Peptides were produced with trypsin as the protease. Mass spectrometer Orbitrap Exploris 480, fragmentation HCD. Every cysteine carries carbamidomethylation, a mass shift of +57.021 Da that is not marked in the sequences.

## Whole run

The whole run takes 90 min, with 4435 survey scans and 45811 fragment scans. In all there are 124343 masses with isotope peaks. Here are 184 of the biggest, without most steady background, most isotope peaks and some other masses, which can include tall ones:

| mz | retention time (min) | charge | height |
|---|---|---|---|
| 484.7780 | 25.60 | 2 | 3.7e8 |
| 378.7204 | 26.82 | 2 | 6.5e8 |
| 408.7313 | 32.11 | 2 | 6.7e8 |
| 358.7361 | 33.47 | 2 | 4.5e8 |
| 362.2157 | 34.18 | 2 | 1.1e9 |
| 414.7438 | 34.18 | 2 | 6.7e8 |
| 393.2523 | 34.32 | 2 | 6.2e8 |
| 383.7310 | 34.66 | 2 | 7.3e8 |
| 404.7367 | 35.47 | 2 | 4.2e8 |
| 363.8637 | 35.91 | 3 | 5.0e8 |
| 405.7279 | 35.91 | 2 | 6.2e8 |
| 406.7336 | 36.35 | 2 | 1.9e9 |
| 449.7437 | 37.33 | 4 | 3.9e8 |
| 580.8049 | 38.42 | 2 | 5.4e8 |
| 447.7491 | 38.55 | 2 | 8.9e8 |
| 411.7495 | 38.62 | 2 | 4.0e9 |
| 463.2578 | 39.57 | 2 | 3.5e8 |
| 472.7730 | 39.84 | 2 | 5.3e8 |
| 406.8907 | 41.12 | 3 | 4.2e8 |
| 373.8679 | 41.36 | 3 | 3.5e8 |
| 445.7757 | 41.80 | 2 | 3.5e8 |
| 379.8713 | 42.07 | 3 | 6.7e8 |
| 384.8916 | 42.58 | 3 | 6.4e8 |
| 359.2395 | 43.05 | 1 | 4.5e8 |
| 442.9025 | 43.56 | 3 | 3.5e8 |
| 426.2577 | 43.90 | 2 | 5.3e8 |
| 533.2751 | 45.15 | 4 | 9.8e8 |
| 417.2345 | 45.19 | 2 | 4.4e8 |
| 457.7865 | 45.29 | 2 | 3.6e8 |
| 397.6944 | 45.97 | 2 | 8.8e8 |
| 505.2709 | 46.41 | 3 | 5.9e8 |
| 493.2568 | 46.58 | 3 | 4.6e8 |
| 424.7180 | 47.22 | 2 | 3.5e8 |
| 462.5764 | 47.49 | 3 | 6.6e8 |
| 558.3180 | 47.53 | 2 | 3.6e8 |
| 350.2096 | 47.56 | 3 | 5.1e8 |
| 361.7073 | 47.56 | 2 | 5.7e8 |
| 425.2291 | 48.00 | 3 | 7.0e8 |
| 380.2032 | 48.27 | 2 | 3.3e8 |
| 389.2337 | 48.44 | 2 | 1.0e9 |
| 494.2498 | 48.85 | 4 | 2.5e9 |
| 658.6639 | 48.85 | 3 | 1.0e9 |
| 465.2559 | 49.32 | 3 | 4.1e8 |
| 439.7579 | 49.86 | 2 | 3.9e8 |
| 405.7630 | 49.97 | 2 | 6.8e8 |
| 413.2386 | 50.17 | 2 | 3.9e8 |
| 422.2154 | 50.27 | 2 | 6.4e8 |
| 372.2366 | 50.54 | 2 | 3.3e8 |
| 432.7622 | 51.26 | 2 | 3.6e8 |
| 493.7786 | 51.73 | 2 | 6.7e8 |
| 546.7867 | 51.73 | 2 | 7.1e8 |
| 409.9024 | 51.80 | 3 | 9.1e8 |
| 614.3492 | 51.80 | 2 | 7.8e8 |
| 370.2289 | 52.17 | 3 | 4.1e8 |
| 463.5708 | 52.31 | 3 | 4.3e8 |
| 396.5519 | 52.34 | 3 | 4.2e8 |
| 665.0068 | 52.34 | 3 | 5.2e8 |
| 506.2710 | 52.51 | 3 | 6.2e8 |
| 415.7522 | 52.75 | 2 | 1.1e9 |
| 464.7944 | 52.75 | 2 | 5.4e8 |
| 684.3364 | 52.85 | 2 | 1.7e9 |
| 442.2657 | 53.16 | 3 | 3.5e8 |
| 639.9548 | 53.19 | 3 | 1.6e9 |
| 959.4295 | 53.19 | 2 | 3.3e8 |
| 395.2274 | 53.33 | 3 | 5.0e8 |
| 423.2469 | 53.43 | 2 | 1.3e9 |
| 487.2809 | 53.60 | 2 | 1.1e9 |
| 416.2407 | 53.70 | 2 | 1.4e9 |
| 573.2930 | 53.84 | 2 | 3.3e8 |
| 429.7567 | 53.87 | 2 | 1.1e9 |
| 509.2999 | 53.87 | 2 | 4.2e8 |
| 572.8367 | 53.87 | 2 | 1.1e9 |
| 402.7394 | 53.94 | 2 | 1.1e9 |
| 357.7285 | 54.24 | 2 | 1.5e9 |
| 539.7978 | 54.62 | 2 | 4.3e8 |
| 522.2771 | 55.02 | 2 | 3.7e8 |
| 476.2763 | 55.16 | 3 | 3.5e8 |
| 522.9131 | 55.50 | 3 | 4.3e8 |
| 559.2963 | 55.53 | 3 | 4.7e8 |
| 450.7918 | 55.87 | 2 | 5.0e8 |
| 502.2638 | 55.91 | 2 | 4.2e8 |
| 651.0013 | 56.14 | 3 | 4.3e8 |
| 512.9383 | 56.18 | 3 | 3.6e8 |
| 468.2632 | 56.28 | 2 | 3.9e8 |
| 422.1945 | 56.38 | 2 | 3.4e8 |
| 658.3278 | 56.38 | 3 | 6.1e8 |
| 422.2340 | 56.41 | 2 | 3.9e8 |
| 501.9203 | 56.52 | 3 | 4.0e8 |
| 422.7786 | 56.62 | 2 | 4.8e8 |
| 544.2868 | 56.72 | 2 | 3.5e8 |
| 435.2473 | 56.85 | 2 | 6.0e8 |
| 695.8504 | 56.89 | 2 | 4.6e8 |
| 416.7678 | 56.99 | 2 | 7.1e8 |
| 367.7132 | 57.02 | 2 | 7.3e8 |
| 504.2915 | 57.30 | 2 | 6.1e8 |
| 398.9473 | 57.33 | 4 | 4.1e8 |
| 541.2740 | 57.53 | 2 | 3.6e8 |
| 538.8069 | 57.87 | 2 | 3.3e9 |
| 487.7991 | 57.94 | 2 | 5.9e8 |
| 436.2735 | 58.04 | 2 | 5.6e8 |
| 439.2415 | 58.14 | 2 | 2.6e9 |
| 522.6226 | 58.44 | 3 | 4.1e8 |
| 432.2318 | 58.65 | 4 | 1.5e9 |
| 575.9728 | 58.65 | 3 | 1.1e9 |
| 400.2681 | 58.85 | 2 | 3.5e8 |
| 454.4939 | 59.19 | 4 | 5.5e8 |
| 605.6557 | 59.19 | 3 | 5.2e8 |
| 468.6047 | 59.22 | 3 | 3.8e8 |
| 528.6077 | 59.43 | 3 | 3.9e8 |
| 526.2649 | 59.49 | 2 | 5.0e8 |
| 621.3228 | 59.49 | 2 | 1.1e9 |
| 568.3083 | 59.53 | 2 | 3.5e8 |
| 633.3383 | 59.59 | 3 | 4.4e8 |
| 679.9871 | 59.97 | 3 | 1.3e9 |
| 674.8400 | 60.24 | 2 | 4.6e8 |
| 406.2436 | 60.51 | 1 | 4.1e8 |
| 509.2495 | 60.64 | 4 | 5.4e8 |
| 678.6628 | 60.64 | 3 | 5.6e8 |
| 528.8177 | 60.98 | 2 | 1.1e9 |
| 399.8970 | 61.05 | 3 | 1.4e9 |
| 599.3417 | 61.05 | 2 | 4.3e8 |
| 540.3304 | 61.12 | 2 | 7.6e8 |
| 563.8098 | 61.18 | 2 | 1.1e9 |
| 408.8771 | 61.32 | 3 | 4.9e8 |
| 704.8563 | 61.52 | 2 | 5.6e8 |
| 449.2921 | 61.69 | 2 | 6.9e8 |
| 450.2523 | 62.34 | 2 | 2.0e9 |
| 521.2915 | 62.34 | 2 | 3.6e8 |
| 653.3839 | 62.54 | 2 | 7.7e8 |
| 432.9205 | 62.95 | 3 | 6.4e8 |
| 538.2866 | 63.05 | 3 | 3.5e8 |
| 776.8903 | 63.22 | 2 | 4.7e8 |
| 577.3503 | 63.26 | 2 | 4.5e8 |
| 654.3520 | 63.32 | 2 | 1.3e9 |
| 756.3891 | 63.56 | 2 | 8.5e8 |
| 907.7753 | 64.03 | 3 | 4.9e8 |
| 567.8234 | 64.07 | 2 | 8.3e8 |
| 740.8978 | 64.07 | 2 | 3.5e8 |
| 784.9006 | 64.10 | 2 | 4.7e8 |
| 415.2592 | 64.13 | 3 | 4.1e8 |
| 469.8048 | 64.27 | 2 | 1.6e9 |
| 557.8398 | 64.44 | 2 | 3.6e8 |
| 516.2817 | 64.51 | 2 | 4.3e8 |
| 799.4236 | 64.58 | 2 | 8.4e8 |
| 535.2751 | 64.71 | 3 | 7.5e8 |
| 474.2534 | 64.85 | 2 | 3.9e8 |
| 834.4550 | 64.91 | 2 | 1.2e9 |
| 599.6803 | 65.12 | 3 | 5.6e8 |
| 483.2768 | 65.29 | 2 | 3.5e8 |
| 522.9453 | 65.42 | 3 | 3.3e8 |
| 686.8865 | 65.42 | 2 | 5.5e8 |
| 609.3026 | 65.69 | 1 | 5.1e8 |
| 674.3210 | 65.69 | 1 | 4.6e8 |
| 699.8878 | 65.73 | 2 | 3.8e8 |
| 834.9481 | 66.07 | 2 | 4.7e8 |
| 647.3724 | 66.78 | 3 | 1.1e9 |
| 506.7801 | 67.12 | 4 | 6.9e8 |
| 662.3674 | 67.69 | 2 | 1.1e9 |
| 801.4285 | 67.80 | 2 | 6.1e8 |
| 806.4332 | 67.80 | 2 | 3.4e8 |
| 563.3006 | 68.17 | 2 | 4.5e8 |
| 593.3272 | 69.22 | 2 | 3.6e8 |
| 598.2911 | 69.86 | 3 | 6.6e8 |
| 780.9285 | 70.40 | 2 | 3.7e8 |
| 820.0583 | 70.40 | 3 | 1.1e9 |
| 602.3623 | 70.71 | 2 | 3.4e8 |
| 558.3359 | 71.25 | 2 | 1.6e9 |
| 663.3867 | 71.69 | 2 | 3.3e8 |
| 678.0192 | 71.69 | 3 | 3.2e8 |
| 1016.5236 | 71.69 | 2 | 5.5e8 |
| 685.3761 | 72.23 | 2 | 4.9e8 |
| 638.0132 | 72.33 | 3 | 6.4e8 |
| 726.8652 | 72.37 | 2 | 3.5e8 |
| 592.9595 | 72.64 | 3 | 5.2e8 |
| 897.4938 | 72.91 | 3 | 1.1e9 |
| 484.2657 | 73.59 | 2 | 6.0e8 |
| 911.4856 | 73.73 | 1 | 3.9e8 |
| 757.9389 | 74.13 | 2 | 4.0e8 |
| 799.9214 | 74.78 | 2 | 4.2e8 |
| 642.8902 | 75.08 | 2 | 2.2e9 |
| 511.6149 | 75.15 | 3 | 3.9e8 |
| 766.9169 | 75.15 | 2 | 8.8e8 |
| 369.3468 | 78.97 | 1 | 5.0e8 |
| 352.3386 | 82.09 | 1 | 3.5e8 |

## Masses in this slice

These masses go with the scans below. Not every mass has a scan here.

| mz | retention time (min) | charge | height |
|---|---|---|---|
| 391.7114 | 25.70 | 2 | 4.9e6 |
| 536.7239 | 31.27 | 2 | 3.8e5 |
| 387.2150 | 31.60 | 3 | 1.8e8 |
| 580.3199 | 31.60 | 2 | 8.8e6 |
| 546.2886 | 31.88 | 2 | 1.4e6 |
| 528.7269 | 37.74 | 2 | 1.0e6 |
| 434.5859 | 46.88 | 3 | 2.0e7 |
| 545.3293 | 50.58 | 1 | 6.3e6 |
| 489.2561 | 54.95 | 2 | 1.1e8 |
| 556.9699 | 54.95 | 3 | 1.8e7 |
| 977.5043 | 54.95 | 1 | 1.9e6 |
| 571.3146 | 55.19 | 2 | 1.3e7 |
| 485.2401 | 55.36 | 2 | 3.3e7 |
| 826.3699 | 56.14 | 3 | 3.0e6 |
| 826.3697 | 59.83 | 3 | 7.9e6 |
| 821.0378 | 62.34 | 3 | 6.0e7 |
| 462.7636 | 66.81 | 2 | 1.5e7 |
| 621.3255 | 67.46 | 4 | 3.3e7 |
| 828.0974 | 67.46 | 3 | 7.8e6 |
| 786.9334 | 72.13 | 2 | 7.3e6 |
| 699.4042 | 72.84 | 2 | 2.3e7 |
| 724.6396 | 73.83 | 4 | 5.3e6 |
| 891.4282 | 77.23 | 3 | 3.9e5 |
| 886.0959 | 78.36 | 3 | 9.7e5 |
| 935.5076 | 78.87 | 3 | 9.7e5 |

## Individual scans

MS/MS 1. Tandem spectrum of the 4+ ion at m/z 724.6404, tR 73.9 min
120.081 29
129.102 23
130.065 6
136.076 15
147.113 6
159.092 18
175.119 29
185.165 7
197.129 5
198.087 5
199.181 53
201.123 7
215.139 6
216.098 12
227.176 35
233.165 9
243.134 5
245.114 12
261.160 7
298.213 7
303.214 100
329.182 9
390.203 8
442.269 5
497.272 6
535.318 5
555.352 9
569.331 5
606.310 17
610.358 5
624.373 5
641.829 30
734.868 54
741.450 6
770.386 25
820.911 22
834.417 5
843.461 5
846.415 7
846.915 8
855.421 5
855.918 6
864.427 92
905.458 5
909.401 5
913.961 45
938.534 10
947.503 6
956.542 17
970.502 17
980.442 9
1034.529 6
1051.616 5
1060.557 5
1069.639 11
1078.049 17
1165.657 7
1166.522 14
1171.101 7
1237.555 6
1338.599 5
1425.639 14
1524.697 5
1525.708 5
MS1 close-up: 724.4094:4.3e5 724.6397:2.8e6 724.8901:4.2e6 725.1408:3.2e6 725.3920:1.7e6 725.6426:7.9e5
Suggested sequence: LLASGLSVSQLVSTAWASASTFRGSDKR (0.99)
Assignments: 120.081 -> F immonium, 159.092 -> W immonium, 175.119 -> y1, 198.087 -> SQ-H2O internal, 199.181 -> a2, 201.123 -> LS internal, 216.098 -> SQ internal, 227.176 -> b2, 298.213 -> b3, 303.214 -> y2, 329.182 -> SQL internal, 442.269 -> b5, 555.352 -> b6, 606.310 -> y11^2+, 624.373 -> b7-H2O, 641.829 -> y12^2+, 734.868 -> y13^2+, 741.450 -> b8, 770.386 -> y14^2+, 820.911 -> y15^2+, 855.421 -> y16-H2O^2+, 855.918 -> y16-NH3^2+, 864.427 -> y16^2+, 913.961 -> y17^2+, 938.534 -> b10-H2O, 956.542 -> b10, 970.502 -> y18^2+, 1034.529 -> y19^2+, 1051.616 -> b11-H2O, 1078.049 -> y20^2+, 1171.101 -> y22^2+

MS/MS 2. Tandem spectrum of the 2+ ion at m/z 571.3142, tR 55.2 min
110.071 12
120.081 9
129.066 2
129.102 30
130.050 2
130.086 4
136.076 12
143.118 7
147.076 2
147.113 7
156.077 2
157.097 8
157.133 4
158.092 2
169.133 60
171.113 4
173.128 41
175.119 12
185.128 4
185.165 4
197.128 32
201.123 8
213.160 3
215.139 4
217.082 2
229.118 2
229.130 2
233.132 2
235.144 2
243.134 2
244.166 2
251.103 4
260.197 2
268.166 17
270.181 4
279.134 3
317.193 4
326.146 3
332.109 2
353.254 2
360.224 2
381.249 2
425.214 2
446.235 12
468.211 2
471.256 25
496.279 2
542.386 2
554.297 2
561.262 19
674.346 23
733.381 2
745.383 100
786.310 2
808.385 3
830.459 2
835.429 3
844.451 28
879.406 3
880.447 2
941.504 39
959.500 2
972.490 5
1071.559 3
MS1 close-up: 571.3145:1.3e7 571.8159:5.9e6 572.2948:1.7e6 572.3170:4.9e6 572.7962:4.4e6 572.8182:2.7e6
Suggested sequence: SIPVALDEAAR (0.99)
Assignments: 143.118 -> VA-CO internal, 157.133 -> AL-CO internal, 158.092 -> y1-NH3, 169.133 -> PV-CO internal, 171.113 -> VA internal, 173.128 -> a2, 175.119 -> y1, 185.128 -> AL internal, 197.128 -> PV internal, 201.123 -> b2, 229.118 -> LD internal, 229.130 -> y2-NH3, 268.166 -> PVA internal, 270.181 -> a3, 317.193 -> y3, 381.249 -> IPVA internal, 446.235 -> y4, 471.256 -> y9^2+, 496.279 -> PVALD internal, 561.262 -> y5, 674.346 -> y6, 745.383 -> y7, 844.451 -> y8, 941.504 -> y9

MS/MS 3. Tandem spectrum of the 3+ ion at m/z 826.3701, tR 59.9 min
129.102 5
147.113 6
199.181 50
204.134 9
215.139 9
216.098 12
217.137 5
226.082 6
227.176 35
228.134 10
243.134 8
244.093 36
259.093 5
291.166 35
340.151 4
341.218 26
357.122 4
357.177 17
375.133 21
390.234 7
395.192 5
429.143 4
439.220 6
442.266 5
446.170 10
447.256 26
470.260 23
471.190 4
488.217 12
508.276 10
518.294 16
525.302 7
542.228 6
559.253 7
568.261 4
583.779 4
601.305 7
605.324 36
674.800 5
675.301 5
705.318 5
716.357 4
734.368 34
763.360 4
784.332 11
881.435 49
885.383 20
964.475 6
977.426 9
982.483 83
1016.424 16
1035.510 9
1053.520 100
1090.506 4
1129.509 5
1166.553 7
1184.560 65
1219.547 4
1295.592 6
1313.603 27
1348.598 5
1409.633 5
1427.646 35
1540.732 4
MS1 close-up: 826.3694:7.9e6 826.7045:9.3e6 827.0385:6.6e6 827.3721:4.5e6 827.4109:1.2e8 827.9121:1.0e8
Suggested sequence: IEM(ox)TNKDELEELMTSEEYEK (0.90)
Assignments: 129.102 -> y1-H2O, 147.113 -> y1, 215.139 -> a2, 243.134 -> b2, 340.151 -> y5-H2O^2+, 439.220 -> y3, 568.261 -> y4, 674.800 -> b11^2+, 675.301 -> b11^2+ isotope, 784.332 -> y6, 885.383 -> y7, 977.426 -> b8, 1016.424 -> y8, 1090.506 -> b9, 1129.509 -> y9, 1219.547 -> b10, 1348.598 -> b11

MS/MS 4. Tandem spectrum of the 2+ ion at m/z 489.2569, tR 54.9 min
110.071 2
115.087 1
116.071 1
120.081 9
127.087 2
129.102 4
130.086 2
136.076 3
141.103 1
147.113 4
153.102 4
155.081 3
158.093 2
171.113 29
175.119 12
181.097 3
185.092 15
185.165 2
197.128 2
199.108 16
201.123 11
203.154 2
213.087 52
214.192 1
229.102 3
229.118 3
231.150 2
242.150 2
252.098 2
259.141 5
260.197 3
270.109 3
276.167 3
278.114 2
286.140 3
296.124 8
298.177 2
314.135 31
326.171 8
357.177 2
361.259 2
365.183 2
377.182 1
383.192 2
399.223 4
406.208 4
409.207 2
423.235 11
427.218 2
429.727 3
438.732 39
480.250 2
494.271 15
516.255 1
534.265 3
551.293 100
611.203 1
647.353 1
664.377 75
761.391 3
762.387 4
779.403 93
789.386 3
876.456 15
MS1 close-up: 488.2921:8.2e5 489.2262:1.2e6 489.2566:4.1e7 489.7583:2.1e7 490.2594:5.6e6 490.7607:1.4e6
Suggested sequence: TPDLGAFTR (0.99)
Assignments: 120.081 -> F immonium, 158.093 -> y1-NH3, 171.113 -> a2, 175.119 -> y1, 181.097 -> b2-H2O, 185.092 -> PD-CO internal, 199.108 -> b2, 201.123 -> DL-CO internal, 213.087 -> PD internal, 229.118 -> DL internal, 242.150 -> LGA internal, 259.141 -> y2-NH3, 276.167 -> y2, 286.140 -> a3, 296.124 -> b3-H2O, 314.135 -> b3, 326.171 -> PDL internal, 357.177 -> DLGA internal, 377.182 -> GAFT internal, 383.192 -> PDLG internal, 399.223 -> a4, 406.208 -> y3-NH3, 409.207 -> b4-H2O, 423.235 -> y3, 427.218 -> b4, 429.727 -> y8-H2O^2+, 438.732 -> y8^2+, 480.250 -> parent-H2O^2+, 494.271 -> y4, 534.265 -> y5-NH3, 551.293 -> y5, 647.353 -> y6-NH3, 664.377 -> y6, 761.391 -> y7-H2O, 779.403 -> y7, 876.456 -> y8

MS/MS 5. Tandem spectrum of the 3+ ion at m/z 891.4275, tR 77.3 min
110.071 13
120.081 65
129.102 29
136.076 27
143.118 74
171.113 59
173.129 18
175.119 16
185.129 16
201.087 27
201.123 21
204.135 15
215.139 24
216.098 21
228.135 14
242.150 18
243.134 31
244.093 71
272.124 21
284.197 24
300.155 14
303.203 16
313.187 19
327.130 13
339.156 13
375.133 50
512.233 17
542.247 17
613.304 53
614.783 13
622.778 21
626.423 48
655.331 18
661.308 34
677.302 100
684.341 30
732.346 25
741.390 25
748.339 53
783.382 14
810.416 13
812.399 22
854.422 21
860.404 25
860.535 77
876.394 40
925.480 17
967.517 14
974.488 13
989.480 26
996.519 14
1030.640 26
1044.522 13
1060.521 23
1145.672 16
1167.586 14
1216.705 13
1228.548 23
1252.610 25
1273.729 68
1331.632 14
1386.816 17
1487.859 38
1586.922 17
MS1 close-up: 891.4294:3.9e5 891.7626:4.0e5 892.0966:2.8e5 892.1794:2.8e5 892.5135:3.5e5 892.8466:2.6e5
Suggested sequence: NEMPSDELLQAIAEAAIQAPSGM(ox)NR (0.90)
Assignments: 175.119 -> y1, 216.098 -> a2, 244.093 -> b2, 272.124 -> AEA internal, 313.187 -> LQA internal, 339.156 -> y6^2+, 375.133 -> b3, 542.247 -> PSDEL internal, 613.304 -> y6-CH4SO, 655.331 -> PSDELL internal, 677.302 -> y6, 684.341 -> y7-CH4SO, 748.339 -> y7, 812.399 -> y8-CH4SO, 876.394 -> y8, 925.480 -> y9-CH4SO, 989.480 -> y9, 996.519 -> y10-CH4SO, 1060.521 -> y10, 1228.548 -> b11, 1331.632 -> y13

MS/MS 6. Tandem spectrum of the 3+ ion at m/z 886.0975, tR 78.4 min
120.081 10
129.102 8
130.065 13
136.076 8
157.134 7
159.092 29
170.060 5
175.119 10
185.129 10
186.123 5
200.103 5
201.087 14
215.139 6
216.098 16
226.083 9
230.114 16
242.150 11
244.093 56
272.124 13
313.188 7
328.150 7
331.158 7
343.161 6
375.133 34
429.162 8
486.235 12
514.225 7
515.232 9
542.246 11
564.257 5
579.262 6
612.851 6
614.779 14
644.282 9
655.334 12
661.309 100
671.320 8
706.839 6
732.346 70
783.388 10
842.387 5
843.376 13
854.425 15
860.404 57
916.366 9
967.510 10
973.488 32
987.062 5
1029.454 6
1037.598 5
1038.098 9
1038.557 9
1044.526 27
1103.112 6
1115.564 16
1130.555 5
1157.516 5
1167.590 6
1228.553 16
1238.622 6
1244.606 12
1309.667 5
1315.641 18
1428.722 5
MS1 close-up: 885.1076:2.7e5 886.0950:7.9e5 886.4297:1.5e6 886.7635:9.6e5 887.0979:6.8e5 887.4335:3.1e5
Against scan 5, this peptide measures about 15.99 Da lighter. Shared peaks include that scan's b2, b3, b11 and y1. Shifted by that mass, divided by the ion's charge: scan 5's y6 to 661.309, y6^2+ to 331.158, y7 to 732.346, y8 to 860.404, y9 to 973.488.
Suggested sequence: NEMPSDELLQAIAEAAIQAPSGMNR (0.99)
Assignments: 157.134 -> AI-CO internal, 175.119 -> y1, 185.129 -> AI internal, 200.103 -> QA internal, 201.087 -> AE internal, 216.098 -> a2, 226.083 -> b2-H2O, 242.150 -> LQ internal, 244.093 -> b2, 272.124 -> AEA internal, 313.188 -> LQA internal, 331.158 -> y6^2+, 343.161 -> AEAA internal, 375.133 -> b3, 429.162 -> PSDE internal, 542.246 -> PSDEL internal, 564.257 -> y5, 644.282 -> y6-NH3, 655.334 -> PSDELL internal, 661.309 -> y6, 732.346 -> y7, 842.387 -> y8-H2O, 843.376 -> y8-NH3, 860.404 -> y8, 916.366 -> b8, 973.488 -> y9, 1029.454 -> b9, 1044.526 -> y10, 1115.564 -> y11, 1157.516 -> b10, 1228.553 -> b11, 1244.606 -> y12, 1315.641 -> y13, 1428.722 -> y14

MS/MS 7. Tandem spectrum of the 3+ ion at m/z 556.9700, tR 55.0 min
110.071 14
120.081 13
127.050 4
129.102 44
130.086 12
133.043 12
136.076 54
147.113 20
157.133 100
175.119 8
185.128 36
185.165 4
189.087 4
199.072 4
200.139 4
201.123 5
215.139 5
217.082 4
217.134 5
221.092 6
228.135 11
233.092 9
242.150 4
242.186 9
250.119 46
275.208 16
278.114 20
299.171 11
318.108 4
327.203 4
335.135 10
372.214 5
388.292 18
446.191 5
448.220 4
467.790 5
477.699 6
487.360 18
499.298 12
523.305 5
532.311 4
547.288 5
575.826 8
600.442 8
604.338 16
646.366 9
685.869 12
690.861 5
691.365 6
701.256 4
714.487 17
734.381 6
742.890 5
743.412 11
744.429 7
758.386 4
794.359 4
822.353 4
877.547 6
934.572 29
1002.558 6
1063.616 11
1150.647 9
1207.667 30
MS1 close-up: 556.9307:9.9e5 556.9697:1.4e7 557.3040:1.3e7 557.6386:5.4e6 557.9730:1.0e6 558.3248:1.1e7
Suggested sequence: ALNYGSEGYNIVLKK (0.99)
Assignments: 129.102 -> y1-H2O, 130.086 -> y1-NH3, 136.076 -> Y immonium, 147.113 -> y1, 157.133 -> a2, 185.128 -> b2, 189.087 -> SE-CO internal, 199.072 -> SE-H2O internal, 200.139 -> LN-CO internal, 217.082 -> SE internal, 221.092 -> YG internal, 228.135 -> LN internal, 242.186 -> LK internal, 250.119 -> NY-CO internal, 275.208 -> y2, 278.114 -> NY internal, 299.171 -> b3, 327.203 -> NIV internal, 335.135 -> NYG internal, 388.292 -> y3, 448.220 -> LNYG internal, 467.790 -> y8^2+, 487.360 -> y4, 523.305 -> y9-H2O^2+, 532.311 -> y9^2+, 575.826 -> y10^2+, 600.442 -> y5, 604.338 -> y11^2+, 685.869 -> y12^2+, 714.487 -> y6, 734.381 -> y13-NH3^2+, 742.890 -> y13^2+, 877.547 -> y7, 934.572 -> y8, 1063.616 -> y9, 1150.647 -> y10, 1207.667 -> y11

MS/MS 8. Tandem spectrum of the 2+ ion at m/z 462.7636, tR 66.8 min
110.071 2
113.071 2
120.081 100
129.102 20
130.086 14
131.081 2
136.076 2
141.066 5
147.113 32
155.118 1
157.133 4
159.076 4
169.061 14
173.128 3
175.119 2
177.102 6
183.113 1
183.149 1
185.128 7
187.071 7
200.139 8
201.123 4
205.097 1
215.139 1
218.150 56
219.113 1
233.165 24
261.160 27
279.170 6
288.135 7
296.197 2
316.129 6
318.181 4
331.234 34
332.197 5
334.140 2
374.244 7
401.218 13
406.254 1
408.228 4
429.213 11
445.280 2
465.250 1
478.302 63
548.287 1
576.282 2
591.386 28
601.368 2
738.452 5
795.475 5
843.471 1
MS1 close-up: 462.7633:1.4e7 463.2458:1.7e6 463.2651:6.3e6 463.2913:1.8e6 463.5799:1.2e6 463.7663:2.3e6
Suggested sequence: EGFLFLAK (0.99)
Assignments: 120.081 -> F immonium, 129.102 -> y1-H2O, 130.086 -> y1-NH3, 147.113 -> y1, 157.133 -> LA-CO internal, 159.076 -> a2, 169.061 -> b2-H2O, 177.102 -> GF-CO internal, 185.128 -> LA internal, 187.071 -> b2, 200.139 -> y2-H2O, 201.123 -> y2-NH3, 205.097 -> GF internal, 218.150 -> y2, 233.165 -> FL-CO internal, 261.160 -> FL internal, 296.197 -> y5^2+, 316.129 -> b3-H2O, 318.181 -> GFL internal, 331.234 -> y3, 332.197 -> FLA internal, 334.140 -> b3, 374.244 -> LFL internal, 408.228 -> FLF internal, 429.213 -> b4-H2O, 445.280 -> LFLA internal, 465.250 -> GFLF internal, 478.302 -> y4, 576.282 -> b5-H2O, 591.386 -> y5, 738.452 -> y6, 795.475 -> y7

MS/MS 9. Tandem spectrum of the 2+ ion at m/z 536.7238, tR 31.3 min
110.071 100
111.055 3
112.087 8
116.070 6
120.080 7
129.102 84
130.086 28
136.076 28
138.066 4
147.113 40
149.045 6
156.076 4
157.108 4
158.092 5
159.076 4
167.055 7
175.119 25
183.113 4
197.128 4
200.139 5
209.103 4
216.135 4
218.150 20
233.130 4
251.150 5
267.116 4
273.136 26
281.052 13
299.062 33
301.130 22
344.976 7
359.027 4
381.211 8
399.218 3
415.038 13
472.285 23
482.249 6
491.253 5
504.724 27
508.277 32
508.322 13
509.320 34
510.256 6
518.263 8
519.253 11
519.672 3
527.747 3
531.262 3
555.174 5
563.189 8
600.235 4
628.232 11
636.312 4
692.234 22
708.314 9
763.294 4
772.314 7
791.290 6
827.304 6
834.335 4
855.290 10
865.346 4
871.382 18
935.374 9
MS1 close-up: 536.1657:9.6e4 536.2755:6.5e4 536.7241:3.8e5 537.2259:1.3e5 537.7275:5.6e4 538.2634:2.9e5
Suggested sequence: HYM(ox)DEYAK (0.99)
Assignments: 110.071 -> H immonium, 129.102 -> y1-H2O, 130.086 -> y1-NH3, 136.076 -> Y immonium, 147.113 -> y1, 200.139 -> y2-H2O, 218.150 -> y2, 273.136 -> a2, 301.130 -> b2, 381.211 -> y3, 504.724 -> parent-CH4SO^2+, 510.256 -> y4, 555.174 -> YM(ox)DE internal, 563.189 -> b4, 628.232 -> b5-CH4SO, 692.234 -> b5, 708.314 -> y6-CH4SO, 772.314 -> y6, 827.304 -> a6, 855.290 -> b6, 871.382 -> y7-CH4SO, 935.374 -> y7

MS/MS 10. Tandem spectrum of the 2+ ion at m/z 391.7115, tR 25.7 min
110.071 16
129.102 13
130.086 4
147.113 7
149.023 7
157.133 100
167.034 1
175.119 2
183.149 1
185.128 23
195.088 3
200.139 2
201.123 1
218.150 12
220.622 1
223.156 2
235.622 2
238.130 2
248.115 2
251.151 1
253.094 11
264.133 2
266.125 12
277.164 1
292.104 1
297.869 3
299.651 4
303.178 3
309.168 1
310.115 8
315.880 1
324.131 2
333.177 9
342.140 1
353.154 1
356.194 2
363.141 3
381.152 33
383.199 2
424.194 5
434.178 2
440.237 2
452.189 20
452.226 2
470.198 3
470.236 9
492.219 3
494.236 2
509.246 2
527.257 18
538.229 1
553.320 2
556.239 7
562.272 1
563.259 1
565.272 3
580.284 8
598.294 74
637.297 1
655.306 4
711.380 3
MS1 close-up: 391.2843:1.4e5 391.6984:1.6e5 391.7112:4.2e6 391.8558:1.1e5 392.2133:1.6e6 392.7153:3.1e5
Suggested sequence: AIAGHDAK (0.99)
Assignments: 110.071 -> H immonium, 129.102 -> y1-H2O, 130.086 -> y1-NH3, 147.113 -> y1, 157.133 -> a2, 185.128 -> b2, 195.088 -> GH internal, 200.139 -> y2-H2O, 201.123 -> y2-NH3, 218.150 -> y2, 235.622 -> y4^2+, 253.094 -> HD internal, 264.133 -> y5^2+, 266.125 -> AGH internal, 299.651 -> y6^2+, 310.115 -> GHD internal, 324.131 -> HDA internal, 333.177 -> y3, 356.194 -> y7^2+, 381.152 -> AGHD internal, 383.199 -> parent-NH3^2+, 452.226 -> y4-H2O, 470.236 -> y4, 509.246 -> y5-H2O, 527.257 -> y5, 565.272 -> b6, 580.284 -> y6-H2O, 598.294 -> y6, 711.380 -> y7

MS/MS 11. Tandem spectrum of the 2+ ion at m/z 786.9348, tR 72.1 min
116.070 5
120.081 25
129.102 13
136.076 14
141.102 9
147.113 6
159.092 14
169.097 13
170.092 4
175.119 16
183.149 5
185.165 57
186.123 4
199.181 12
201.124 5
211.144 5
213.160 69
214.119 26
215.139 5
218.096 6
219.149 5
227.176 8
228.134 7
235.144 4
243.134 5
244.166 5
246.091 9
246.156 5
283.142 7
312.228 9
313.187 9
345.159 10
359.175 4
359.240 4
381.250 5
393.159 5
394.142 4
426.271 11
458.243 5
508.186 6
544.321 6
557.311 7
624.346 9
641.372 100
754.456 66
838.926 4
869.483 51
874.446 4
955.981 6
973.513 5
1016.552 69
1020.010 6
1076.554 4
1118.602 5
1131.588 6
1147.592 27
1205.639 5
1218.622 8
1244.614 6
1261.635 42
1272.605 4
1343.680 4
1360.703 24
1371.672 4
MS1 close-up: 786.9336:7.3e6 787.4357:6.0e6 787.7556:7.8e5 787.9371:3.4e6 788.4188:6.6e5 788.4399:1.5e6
Suggested sequence: IVVNMFDLPGQLAR (0.99)
Assignments: 120.081 -> F immonium, 175.119 -> y1, 183.149 -> LP-CO internal, 185.165 -> a2, 186.123 -> VN-CO internal, 211.144 -> LP internal, 213.160 -> b2, 214.119 -> VN internal, 218.096 -> NM-CO internal, 246.091 -> NM internal, 246.156 -> y2, 283.142 -> PGQ internal, 312.228 -> b3, 313.187 -> VVN internal, 345.159 -> VNM internal, 359.240 -> y3, 393.159 -> NMF internal, 394.142 -> MFD internal, 426.271 -> b4, 508.186 -> NMFD internal, 544.321 -> y5, 557.311 -> b5, 624.346 -> y6-NH3, 641.372 -> y6, 754.456 -> y7, 869.483 -> y8, 1016.552 -> y9, 1147.592 -> y10, 1244.614 -> y11-NH3, 1261.635 -> y11, 1343.680 -> y12-NH3, 1360.703 -> y12

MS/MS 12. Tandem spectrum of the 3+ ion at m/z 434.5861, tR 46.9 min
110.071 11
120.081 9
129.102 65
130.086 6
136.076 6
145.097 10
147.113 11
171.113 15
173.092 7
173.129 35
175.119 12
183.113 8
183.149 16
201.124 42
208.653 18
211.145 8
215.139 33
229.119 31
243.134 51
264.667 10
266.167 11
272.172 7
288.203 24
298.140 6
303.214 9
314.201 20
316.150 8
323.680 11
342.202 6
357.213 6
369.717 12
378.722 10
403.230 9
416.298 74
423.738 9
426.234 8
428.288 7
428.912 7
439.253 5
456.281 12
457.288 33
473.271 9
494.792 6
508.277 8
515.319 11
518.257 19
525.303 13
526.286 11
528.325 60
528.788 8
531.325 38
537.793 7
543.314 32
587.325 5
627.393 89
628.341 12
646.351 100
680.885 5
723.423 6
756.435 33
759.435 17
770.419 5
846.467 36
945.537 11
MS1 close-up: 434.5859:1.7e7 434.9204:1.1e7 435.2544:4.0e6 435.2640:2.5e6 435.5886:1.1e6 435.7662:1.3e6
Suggested sequence: KVEVSIDDIRK (0.99)
Assignments: 129.102 -> y1-H2O, 130.086 -> y1-NH3, 147.113 -> y1, 208.653 -> y3^2+, 211.145 -> b2-NH3, 266.167 -> y4^2+, 298.140 -> EVS-H2O internal, 303.214 -> y2, 316.150 -> EVS internal, 323.680 -> y5^2+, 357.213 -> b3, 416.298 -> y3, 423.738 -> y7^2+, 428.288 -> a4, 428.912 -> parent-NH3^3+, 439.253 -> b4-NH3, 456.281 -> b4, 473.271 -> y8^2+, 515.319 -> a5, 525.303 -> b5-H2O, 526.286 -> b5-NH3, 528.788 -> y9-H2O^2+, 531.325 -> y4, 537.793 -> y9^2+, 543.314 -> b5, 587.325 -> y10^2+, 628.341 -> y5-H2O, 646.351 -> y5, 759.435 -> y6, 846.467 -> y7, 945.537 -> y8

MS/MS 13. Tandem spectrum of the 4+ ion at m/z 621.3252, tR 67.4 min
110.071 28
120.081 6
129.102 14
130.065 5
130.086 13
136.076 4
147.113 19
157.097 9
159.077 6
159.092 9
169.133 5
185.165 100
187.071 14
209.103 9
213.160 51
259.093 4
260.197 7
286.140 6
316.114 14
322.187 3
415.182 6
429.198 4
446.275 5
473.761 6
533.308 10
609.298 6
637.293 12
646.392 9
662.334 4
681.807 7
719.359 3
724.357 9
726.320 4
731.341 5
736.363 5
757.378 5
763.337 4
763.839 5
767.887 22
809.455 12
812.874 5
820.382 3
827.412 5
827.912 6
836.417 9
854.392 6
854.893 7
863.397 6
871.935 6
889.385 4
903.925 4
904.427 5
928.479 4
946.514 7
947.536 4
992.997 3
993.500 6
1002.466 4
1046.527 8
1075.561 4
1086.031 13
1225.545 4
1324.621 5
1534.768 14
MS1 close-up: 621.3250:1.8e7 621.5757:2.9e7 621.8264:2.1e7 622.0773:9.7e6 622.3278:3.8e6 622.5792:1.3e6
Suggested sequence: VLVGEEIAHPNTFEHYISWIK (0.99)
Assignments: 110.071 -> H immonium, 120.081 -> F immonium, 129.102 -> y1-H2O, 130.086 -> y1-NH3, 136.076 -> Y immonium, 147.113 -> y1, 157.097 -> VG internal, 159.077 -> GE-CO internal, 159.092 -> W immonium, 185.165 -> a2, 187.071 -> GE internal, 209.103 -> AH internal, 213.160 -> b2, 259.093 -> EE internal, 260.197 -> y2, 286.140 -> VGE internal, 316.114 -> GEE internal, 322.187 -> IAH internal, 415.182 -> VGEE internal, 429.198 -> GEEI internal, 446.275 -> y3, 473.761 -> y7^2+, 533.308 -> y4, 646.392 -> y5, 662.334 -> y10^2+, 719.359 -> y11^2+, 724.357 -> y18^3+, 726.320 -> PNTFEH internal, 757.378 -> y19^3+, 767.887 -> y12^2+, 809.455 -> y6, 827.412 -> y13-H2O^2+, 827.912 -> y13-H2O^2+ isotope, 836.417 -> y13^2+, 871.935 -> y14^2+, 928.479 -> y15^2+, 946.514 -> y7, 992.997 -> y16^2+, 993.500 -> y16^2+ isotope, 1075.561 -> y8, 1086.031 -> y18^2+, 1534.768 -> y12

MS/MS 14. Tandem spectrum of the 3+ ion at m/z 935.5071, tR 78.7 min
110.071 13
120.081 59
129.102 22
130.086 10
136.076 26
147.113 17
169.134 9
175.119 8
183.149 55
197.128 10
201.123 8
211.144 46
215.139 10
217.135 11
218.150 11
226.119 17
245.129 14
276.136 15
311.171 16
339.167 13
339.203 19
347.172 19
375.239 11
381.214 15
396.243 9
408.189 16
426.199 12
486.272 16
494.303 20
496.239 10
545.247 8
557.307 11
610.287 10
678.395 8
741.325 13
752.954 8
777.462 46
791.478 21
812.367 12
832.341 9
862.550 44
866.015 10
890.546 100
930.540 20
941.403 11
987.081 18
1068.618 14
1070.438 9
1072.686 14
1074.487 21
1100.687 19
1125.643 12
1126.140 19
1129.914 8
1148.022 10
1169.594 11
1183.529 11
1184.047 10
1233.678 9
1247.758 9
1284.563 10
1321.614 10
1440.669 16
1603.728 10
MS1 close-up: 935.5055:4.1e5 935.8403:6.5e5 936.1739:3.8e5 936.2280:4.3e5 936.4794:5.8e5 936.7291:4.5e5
Suggested sequence: (pyro)-QNISENYLEQVFSALRKAGIINSVK (0.90)
Assignments: 120.081 -> F immonium, 129.102 -> y1-H2O, 130.086 -> y1-NH3, 136.076 -> Y immonium, 147.113 -> y1, 311.171 -> a3, 339.167 -> b3, 408.189 -> b4-H2O, 426.199 -> b4, 832.341 -> b7, 866.015 -> y16^2+, 930.540 -> y17^2+, 987.081 -> y18^2+, 1068.618 -> y19^2+, 1074.487 -> b9, 1125.643 -> y20^2+, 1126.140 -> y20^2+ isotope, 1233.678 -> y22^2+, 1284.563 -> b11-NH3
Probably co-isolated: VPDRVPLIPIFQAFPFYHYGVTLEEAMNDYAK (4+, m/z 935.98): 197.128 -> b2, 218.150 -> y2, 381.214 -> y3, 496.239 -> y4, 610.287 -> y5, 741.325 -> y6, 777.462 -> b7, 812.367 -> y7, 890.546 -> b8, 941.403 -> y8, 1100.687 -> b10, 1183.529 -> y10, 1247.758 -> b11, 1440.669 -> y13, 1603.728 -> y14

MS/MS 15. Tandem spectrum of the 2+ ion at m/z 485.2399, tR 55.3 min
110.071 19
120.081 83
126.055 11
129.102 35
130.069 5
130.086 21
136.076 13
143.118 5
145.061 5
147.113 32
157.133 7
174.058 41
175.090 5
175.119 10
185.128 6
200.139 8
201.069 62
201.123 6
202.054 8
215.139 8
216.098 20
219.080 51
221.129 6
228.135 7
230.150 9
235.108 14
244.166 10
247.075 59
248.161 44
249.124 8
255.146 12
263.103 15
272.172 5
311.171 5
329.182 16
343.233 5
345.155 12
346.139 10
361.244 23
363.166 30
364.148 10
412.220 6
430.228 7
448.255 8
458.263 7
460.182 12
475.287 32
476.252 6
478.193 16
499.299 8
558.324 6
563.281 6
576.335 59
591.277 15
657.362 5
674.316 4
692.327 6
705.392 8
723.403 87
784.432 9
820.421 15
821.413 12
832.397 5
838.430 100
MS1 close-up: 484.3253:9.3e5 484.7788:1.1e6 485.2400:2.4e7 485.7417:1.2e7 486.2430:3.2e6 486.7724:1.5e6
Suggested sequence: MDFTNLTK (0.99)
Assignments: 120.081 -> F immonium, 129.102 -> y1-H2O, 130.086 -> y1-NH3, 147.113 -> y1, 200.139 -> NL-CO internal, 215.139 -> LT internal, 216.098 -> TN internal, 219.080 -> a2, 221.129 -> FT-CO internal, 228.135 -> NL internal, 230.150 -> y2-H2O, 235.108 -> DF-CO internal, 247.075 -> b2, 248.161 -> y2, 249.124 -> FT internal, 263.103 -> DF internal, 311.171 -> TNL-H2O internal, 329.182 -> TNL internal, 343.233 -> y3-H2O, 345.155 -> FTN-H2O internal, 346.139 -> DFT-H2O internal, 361.244 -> y3, 363.166 -> FTN internal, 364.148 -> DFT internal, 430.228 -> TNLT internal, 458.263 -> y4-NH3, 475.287 -> y4, 476.252 -> FTNL internal, 478.193 -> DFTN internal, 558.324 -> y5-H2O, 576.335 -> y5, 705.392 -> y6-H2O, 723.403 -> y6, 820.421 -> y7-H2O, 838.430 -> y7

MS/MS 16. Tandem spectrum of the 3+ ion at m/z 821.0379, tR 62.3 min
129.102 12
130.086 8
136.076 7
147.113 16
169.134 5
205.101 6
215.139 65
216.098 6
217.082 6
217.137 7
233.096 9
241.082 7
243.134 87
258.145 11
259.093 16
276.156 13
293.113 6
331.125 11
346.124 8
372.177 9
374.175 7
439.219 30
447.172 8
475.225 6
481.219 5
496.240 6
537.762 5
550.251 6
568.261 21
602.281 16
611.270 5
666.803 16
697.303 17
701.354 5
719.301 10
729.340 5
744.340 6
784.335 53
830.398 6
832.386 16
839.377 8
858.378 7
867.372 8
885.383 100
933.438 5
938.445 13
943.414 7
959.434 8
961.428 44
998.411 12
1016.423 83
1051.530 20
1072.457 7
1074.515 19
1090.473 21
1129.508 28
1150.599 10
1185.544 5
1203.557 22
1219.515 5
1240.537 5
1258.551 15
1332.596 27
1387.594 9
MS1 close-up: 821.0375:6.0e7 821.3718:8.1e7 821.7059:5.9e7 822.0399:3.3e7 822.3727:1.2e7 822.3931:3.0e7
Relative to scan 3, this peptide measures about 16.00 Da lighter. The peaks in common include scan 3's b2, y1, y3, y4, y6, y7, y8 and y9. Shifted by that mass, divided by the ion's charge: scan 3's b8 to 961.428, b9 to 1074.515, b10 to 1203.557, b11 to 1332.596, b11^2+ to 666.803.
Suggested sequence: IEMTNKDELEELMTSEEYEK (0.99)
Assignments: 129.102 -> y1-H2O, 130.086 -> y1-NH3, 136.076 -> Y immonium, 147.113 -> y1, 205.101 -> MT-CO internal, 215.139 -> a2, 216.098 -> TN internal, 217.082 -> SE internal, 233.096 -> MT internal, 241.082 -> EE-H2O internal, 243.134 -> b2, 258.145 -> y2-H2O, 259.093 -> EE internal, 276.156 -> y2, 293.113 -> EY internal, 346.124 -> SEE internal, 372.177 -> ELE internal, 374.175 -> b3, 439.219 -> y3, 447.172 -> TSEE internal, 475.225 -> b4, 481.219 -> b8^2+, 537.762 -> b9^2+, 550.251 -> y4-H2O, 568.261 -> y4, 602.281 -> b10^2+, 666.803 -> b11^2+, 697.303 -> y5, 784.335 -> y6, 832.386 -> b7, 867.372 -> y7-H2O, 885.383 -> y7, 933.438 -> a8, 943.414 -> b8-H2O, 961.428 -> b8, 998.411 -> y8-H2O, 1016.423 -> y8, 1074.515 -> b9, 1129.508 -> y9, 1185.544 -> b10-H2O, 1203.557 -> b10, 1240.537 -> y10-H2O, 1258.551 -> y10, 1332.596 -> b11, 1387.594 -> y11

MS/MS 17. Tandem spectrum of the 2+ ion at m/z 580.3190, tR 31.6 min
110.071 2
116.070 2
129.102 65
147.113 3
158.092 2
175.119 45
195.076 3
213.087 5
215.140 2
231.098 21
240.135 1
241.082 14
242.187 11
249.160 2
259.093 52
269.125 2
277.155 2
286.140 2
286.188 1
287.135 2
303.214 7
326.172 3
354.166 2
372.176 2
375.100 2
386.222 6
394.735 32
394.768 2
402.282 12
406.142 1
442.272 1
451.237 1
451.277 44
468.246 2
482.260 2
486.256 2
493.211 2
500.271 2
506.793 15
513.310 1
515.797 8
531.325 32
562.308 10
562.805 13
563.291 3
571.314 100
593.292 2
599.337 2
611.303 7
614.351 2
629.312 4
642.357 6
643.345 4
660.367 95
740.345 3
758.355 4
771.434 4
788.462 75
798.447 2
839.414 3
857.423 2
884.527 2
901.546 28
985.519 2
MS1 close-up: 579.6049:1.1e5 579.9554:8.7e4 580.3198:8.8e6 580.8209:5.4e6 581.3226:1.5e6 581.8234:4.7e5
Suggested sequence: EEIKEEVKR (0.99)
Assignments: 158.092 -> y1-NH3, 175.119 -> y1, 231.098 -> a2, 241.082 -> b2-H2O, 242.187 -> IK internal, 259.093 -> b2, 286.188 -> y2-NH3, 303.214 -> y2, 354.166 -> b3-H2O, 372.176 -> b3, 386.222 -> y6-NH3^2+, 394.735 -> y6^2+, 402.282 -> y3, 442.272 -> y7-H2O^2+, 451.277 -> y7^2+, 482.260 -> b4-H2O, 486.256 -> KEEV internal, 500.271 -> b4, 506.793 -> y8-H2O^2+, 513.310 -> y4-H2O, 515.797 -> y8^2+, 531.325 -> y4, 571.314 -> parent-H2O^2+, 611.303 -> b5-H2O, 629.312 -> b5, 642.357 -> y5-H2O, 643.345 -> y5-NH3, 660.367 -> y5, 740.345 -> b6-H2O, 758.355 -> b6, 771.434 -> y6-NH3, 788.462 -> y6, 839.414 -> b7-H2O, 857.423 -> b7, 884.527 -> y7-NH3, 901.546 -> y7, 985.519 -> b8

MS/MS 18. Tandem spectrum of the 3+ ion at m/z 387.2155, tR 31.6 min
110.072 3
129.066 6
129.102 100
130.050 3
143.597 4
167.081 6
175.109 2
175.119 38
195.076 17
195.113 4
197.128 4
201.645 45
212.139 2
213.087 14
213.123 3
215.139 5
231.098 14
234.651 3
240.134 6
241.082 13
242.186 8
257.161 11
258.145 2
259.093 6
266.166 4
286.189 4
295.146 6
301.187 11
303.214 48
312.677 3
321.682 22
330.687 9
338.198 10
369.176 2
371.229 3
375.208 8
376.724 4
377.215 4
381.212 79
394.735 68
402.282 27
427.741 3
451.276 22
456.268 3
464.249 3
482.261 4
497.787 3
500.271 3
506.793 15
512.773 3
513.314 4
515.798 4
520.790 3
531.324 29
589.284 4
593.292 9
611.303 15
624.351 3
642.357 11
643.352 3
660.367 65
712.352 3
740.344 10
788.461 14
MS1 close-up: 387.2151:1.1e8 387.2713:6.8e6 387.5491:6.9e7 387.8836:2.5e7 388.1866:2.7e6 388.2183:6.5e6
Same neutral mass as scan 17, at another charge and at about the same time. Recurring here: scan 17's y2, y3, y4, y5, y6, y6^2+, y7^2+ and y8^2+.
Suggested sequence: EEIKEEVKR (0.99)
Assignments: 143.597 -> y2-NH3^2+, 175.119 -> y1, 201.645 -> y3^2+, 231.098 -> a2, 240.134 -> KE-H2O internal, 241.082 -> b2-H2O, 242.186 -> IK internal, 257.161 -> y4-H2O^2+, 258.145 -> KE internal, 259.093 -> b2, 266.166 -> y4^2+, 286.189 -> y2-NH3, 301.187 -> y7^3+, 303.214 -> y2, 321.682 -> y5-H2O^2+, 330.687 -> y5^2+, 371.229 -> EIK internal, 381.212 -> parent-H2O^3+, 394.735 -> y6^2+, 402.282 -> y3, 451.276 -> y7^2+, 482.261 -> b4-H2O, 500.271 -> b4, 506.793 -> y8-H2O^2+, 513.314 -> y4-H2O, 515.798 -> y8^2+, 531.324 -> y4, 611.303 -> b5-H2O, 642.357 -> y5-H2O, 660.367 -> y5, 740.344 -> b6-H2O, 788.461 -> y6

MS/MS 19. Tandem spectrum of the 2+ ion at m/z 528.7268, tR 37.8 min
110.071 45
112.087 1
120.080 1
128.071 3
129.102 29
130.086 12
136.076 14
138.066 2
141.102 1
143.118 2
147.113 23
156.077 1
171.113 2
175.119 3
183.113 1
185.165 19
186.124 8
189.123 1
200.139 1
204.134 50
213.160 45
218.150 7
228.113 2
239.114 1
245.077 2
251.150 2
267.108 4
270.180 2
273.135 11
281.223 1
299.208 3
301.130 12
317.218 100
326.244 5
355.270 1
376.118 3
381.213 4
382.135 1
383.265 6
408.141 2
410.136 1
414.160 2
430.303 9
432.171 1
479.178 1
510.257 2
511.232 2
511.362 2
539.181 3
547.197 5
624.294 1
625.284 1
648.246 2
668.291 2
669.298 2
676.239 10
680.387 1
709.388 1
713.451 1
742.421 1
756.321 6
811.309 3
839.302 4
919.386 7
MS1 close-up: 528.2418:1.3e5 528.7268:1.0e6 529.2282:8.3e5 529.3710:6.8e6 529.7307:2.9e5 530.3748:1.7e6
Relative to scan 9, this peptide measures about 15.99 Da lighter. Shared peaks include that scan's b2, y1, y2, y3 and y4. Shifted by that mass: that scan's b4 to 547.197, b5 to 676.239, b6 to 839.302, y6 to 756.321, y7 to 919.386.
Suggested sequence: HYMDEYAK (0.99)
Assignments: 110.071 -> H immonium, 129.102 -> y1-H2O, 130.086 -> y1-NH3, 136.076 -> Y immonium, 147.113 -> y1, 200.139 -> y2-H2O, 218.150 -> y2, 273.135 -> a2, 301.130 -> b2, 376.118 -> MDE internal, 381.213 -> y3, 408.141 -> DEY internal, 410.136 -> YMD internal, 414.160 -> b3-H2O, 432.171 -> b3, 479.178 -> DEYA internal, 510.257 -> y4, 539.181 -> YMDE internal, 547.197 -> b4, 625.284 -> y5, 648.246 -> a5, 676.239 -> b5, 756.321 -> y6, 811.309 -> a6, 839.302 -> b6, 919.386 -> y7

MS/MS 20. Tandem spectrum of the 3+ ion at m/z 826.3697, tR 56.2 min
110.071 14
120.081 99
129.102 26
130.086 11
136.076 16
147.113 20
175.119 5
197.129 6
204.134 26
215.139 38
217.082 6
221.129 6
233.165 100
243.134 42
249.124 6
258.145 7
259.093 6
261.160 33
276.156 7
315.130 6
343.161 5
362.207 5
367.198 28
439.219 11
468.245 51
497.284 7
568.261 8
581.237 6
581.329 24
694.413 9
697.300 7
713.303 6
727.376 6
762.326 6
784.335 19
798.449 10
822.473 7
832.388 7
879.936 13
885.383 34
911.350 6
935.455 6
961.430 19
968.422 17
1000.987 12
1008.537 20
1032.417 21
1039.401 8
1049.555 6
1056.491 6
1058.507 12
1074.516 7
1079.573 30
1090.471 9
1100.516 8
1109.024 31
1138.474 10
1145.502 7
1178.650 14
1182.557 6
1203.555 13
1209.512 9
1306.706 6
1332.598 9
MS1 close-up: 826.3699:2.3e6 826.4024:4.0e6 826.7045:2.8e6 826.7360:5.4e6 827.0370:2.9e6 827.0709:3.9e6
The same precursor as scan 3, but 4 min earlier. A modification may sit on another residue here, which would move the fragments between the two sites. Recurring here: that scan's b2, y1, y3, y4, y6 and y7.
Suggested sequence: IEMTNKDELEELM(ox)TSEEYEK (0.99)
Assignments: 129.102 -> y1-H2O, 130.086 -> y1-NH3, 136.076 -> Y immonium, 147.113 -> y1, 215.139 -> a2, 243.134 -> b2, 258.145 -> y2-H2O, 276.156 -> y2, 439.219 -> y3, 568.261 -> y4, 697.300 -> y5, 784.335 -> y6, 832.388 -> b7, 885.383 -> y7, 961.430 -> b8, 968.422 -> y8-CH4SO, 1032.417 -> y8, 1074.516 -> b9, 1145.502 -> y9, 1203.555 -> b10, 1332.598 -> b11

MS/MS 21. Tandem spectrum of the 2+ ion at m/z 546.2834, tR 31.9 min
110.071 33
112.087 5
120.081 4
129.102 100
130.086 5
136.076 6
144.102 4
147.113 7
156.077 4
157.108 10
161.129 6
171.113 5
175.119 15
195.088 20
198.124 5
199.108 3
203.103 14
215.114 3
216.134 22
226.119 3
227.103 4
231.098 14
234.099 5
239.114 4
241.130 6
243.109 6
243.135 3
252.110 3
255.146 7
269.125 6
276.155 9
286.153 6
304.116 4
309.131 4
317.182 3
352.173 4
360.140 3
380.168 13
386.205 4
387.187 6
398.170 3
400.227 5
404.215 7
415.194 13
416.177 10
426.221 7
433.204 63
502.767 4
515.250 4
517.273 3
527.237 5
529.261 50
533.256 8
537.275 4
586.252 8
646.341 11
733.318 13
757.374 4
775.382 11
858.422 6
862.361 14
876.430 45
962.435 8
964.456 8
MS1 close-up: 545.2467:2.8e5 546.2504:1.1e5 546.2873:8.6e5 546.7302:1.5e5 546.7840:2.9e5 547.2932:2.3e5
Suggested sequence: unassigned

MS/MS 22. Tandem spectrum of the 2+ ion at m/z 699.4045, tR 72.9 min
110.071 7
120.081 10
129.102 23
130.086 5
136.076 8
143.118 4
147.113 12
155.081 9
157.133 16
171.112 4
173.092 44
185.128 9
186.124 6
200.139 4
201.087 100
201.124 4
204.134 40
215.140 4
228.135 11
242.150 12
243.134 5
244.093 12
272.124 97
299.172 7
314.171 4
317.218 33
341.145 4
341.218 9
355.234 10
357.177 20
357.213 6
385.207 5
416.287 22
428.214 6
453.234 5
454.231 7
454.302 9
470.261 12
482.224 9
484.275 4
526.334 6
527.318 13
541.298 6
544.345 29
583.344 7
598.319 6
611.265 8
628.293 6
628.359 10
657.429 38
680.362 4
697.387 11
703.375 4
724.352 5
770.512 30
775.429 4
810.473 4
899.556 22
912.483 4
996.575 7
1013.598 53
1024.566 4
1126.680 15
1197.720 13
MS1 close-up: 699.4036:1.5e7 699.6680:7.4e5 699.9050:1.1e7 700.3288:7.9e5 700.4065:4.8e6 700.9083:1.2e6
Suggested sequence: AEALNELIQVLGK (0.99)
Assignments: 129.102 -> y1-H2O, 130.086 -> y1-NH3, 143.118 -> LG-CO internal, 147.113 -> y1, 157.133 -> AL-CO internal, 171.112 -> LG internal, 173.092 -> a2, 185.128 -> AL internal, 186.124 -> y2-H2O, 200.139 -> LN-CO internal, 201.087 -> b2, 204.134 -> y2, 215.140 -> EL-CO internal, 228.135 -> LN internal, 242.150 -> IQ internal, 243.134 -> EL internal, 244.093 -> NE internal, 272.124 -> b3, 299.172 -> ALN internal, 314.171 -> EAL internal, 317.218 -> y3, 341.218 -> IQV internal, 355.234 -> LIQ internal, 357.177 -> LNE internal, 357.213 -> a4, 385.207 -> b4, 416.287 -> y4, 428.214 -> EALN internal, 454.302 -> LIQV internal, 470.261 -> LNEL internal, 482.224 -> b5-NH3, 484.275 -> ELIQ internal, 527.318 -> y5-NH3, 544.345 -> y5, 611.265 -> b6-NH3, 628.293 -> b6, 657.429 -> y6, 724.352 -> b7-NH3, 770.512 -> y7, 899.556 -> y8, 996.575 -> y9-NH3, 1013.598 -> y9, 1126.680 -> y10, 1197.720 -> y11

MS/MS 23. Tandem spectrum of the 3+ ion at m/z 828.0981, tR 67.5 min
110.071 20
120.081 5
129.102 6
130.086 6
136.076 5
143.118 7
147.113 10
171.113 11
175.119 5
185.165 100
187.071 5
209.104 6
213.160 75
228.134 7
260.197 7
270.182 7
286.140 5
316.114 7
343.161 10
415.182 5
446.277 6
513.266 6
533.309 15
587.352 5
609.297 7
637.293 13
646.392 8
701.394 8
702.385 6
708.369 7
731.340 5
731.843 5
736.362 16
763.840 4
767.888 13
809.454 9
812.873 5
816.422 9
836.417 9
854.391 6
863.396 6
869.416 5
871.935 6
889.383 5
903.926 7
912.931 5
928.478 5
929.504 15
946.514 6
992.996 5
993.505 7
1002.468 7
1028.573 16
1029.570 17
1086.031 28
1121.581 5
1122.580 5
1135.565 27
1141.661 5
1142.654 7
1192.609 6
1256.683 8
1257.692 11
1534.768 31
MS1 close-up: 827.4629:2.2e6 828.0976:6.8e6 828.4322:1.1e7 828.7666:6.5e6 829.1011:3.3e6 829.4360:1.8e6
The same neutral mass as scan 13, in a different charge state and at about the same time. Shared peaks include that scan's y7, y12, y12^2+, y13^2+, y14^2+, y15^2+, y16^2+ and y18^2+.
Suggested sequence: VLVGEEIAHPNTFEHYISWIK (0.99)
Assignments: 110.071 -> H immonium, 120.081 -> F immonium, 129.102 -> y1-H2O, 130.086 -> y1-NH3, 136.076 -> Y immonium, 147.113 -> y1, 185.165 -> a2, 187.071 -> GE internal, 209.104 -> AH internal, 213.160 -> b2, 260.197 -> y2, 286.140 -> VGE internal, 316.114 -> GEE internal, 415.182 -> VGEE internal, 446.277 -> y3, 533.309 -> y4, 646.392 -> y5, 767.888 -> y12^2+, 809.454 -> y6, 836.417 -> y13^2+, 871.935 -> y14^2+, 928.478 -> y15^2+, 946.514 -> y7, 992.996 -> y16^2+, 993.505 -> y16^2+ isotope, 1086.031 -> y18^2+, 1135.565 -> y19^2+, 1534.768 -> y12
Probably co-isolated: AVVQDIVLDNGELLR (2+, m/z 827.46): 171.113 -> b2, 175.119 -> y1, 270.182 -> b3, 513.266 -> b5, 587.352 -> y5, 701.394 -> y6, 816.422 -> y7, 929.504 -> y8, 1028.573 -> y9, 1141.661 -> y10, 1256.683 -> y11

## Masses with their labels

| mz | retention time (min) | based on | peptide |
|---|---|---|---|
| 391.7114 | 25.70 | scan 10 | AIAGHDAK |
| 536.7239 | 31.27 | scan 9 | HYM(ox)DEYAK |
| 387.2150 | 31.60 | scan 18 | EEIKEEVKR |
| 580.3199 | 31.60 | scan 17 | EEIKEEVKR |
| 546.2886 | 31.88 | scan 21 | not assigned |
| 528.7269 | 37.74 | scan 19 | HYMDEYAK |
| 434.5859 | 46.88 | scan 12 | KVEVSIDDIRK |
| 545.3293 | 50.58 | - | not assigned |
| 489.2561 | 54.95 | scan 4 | TPDLGAFTR |
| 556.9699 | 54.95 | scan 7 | ALNYGSEGYNIVLKK |
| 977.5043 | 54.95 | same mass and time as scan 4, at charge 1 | TPDLGAFTR |
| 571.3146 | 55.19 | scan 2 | SIPVALDEAAR |
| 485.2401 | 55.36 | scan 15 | MDFTNLTK |
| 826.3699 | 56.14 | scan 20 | IEMTNKDELEELM(ox)TSEEYEK |
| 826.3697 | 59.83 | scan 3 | IEM(ox)TNKDELEELMTSEEYEK |
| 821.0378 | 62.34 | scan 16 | IEMTNKDELEELMTSEEYEK |
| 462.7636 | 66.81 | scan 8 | EGFLFLAK |
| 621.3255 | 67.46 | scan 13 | VLVGEEIAHPNTFEHYISWIK |
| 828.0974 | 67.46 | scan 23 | VLVGEEIAHPNTFEHYISWIK |
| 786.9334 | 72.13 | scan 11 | IVVNMFDLPGQLAR |
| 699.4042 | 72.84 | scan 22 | AEALNELIQVLGK |
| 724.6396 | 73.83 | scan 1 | LLASGLSVSQLVSTAWASASTFRGSDKR |
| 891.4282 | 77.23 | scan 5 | NEMPSDELLQAIAEAAIQAPSGM(ox)NR |
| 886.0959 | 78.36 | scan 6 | NEMPSDELLQAIAEAAIQAPSGMNR |
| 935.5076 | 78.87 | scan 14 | (pyro)-QNISENYLEQVFSALRKAGIINSVK |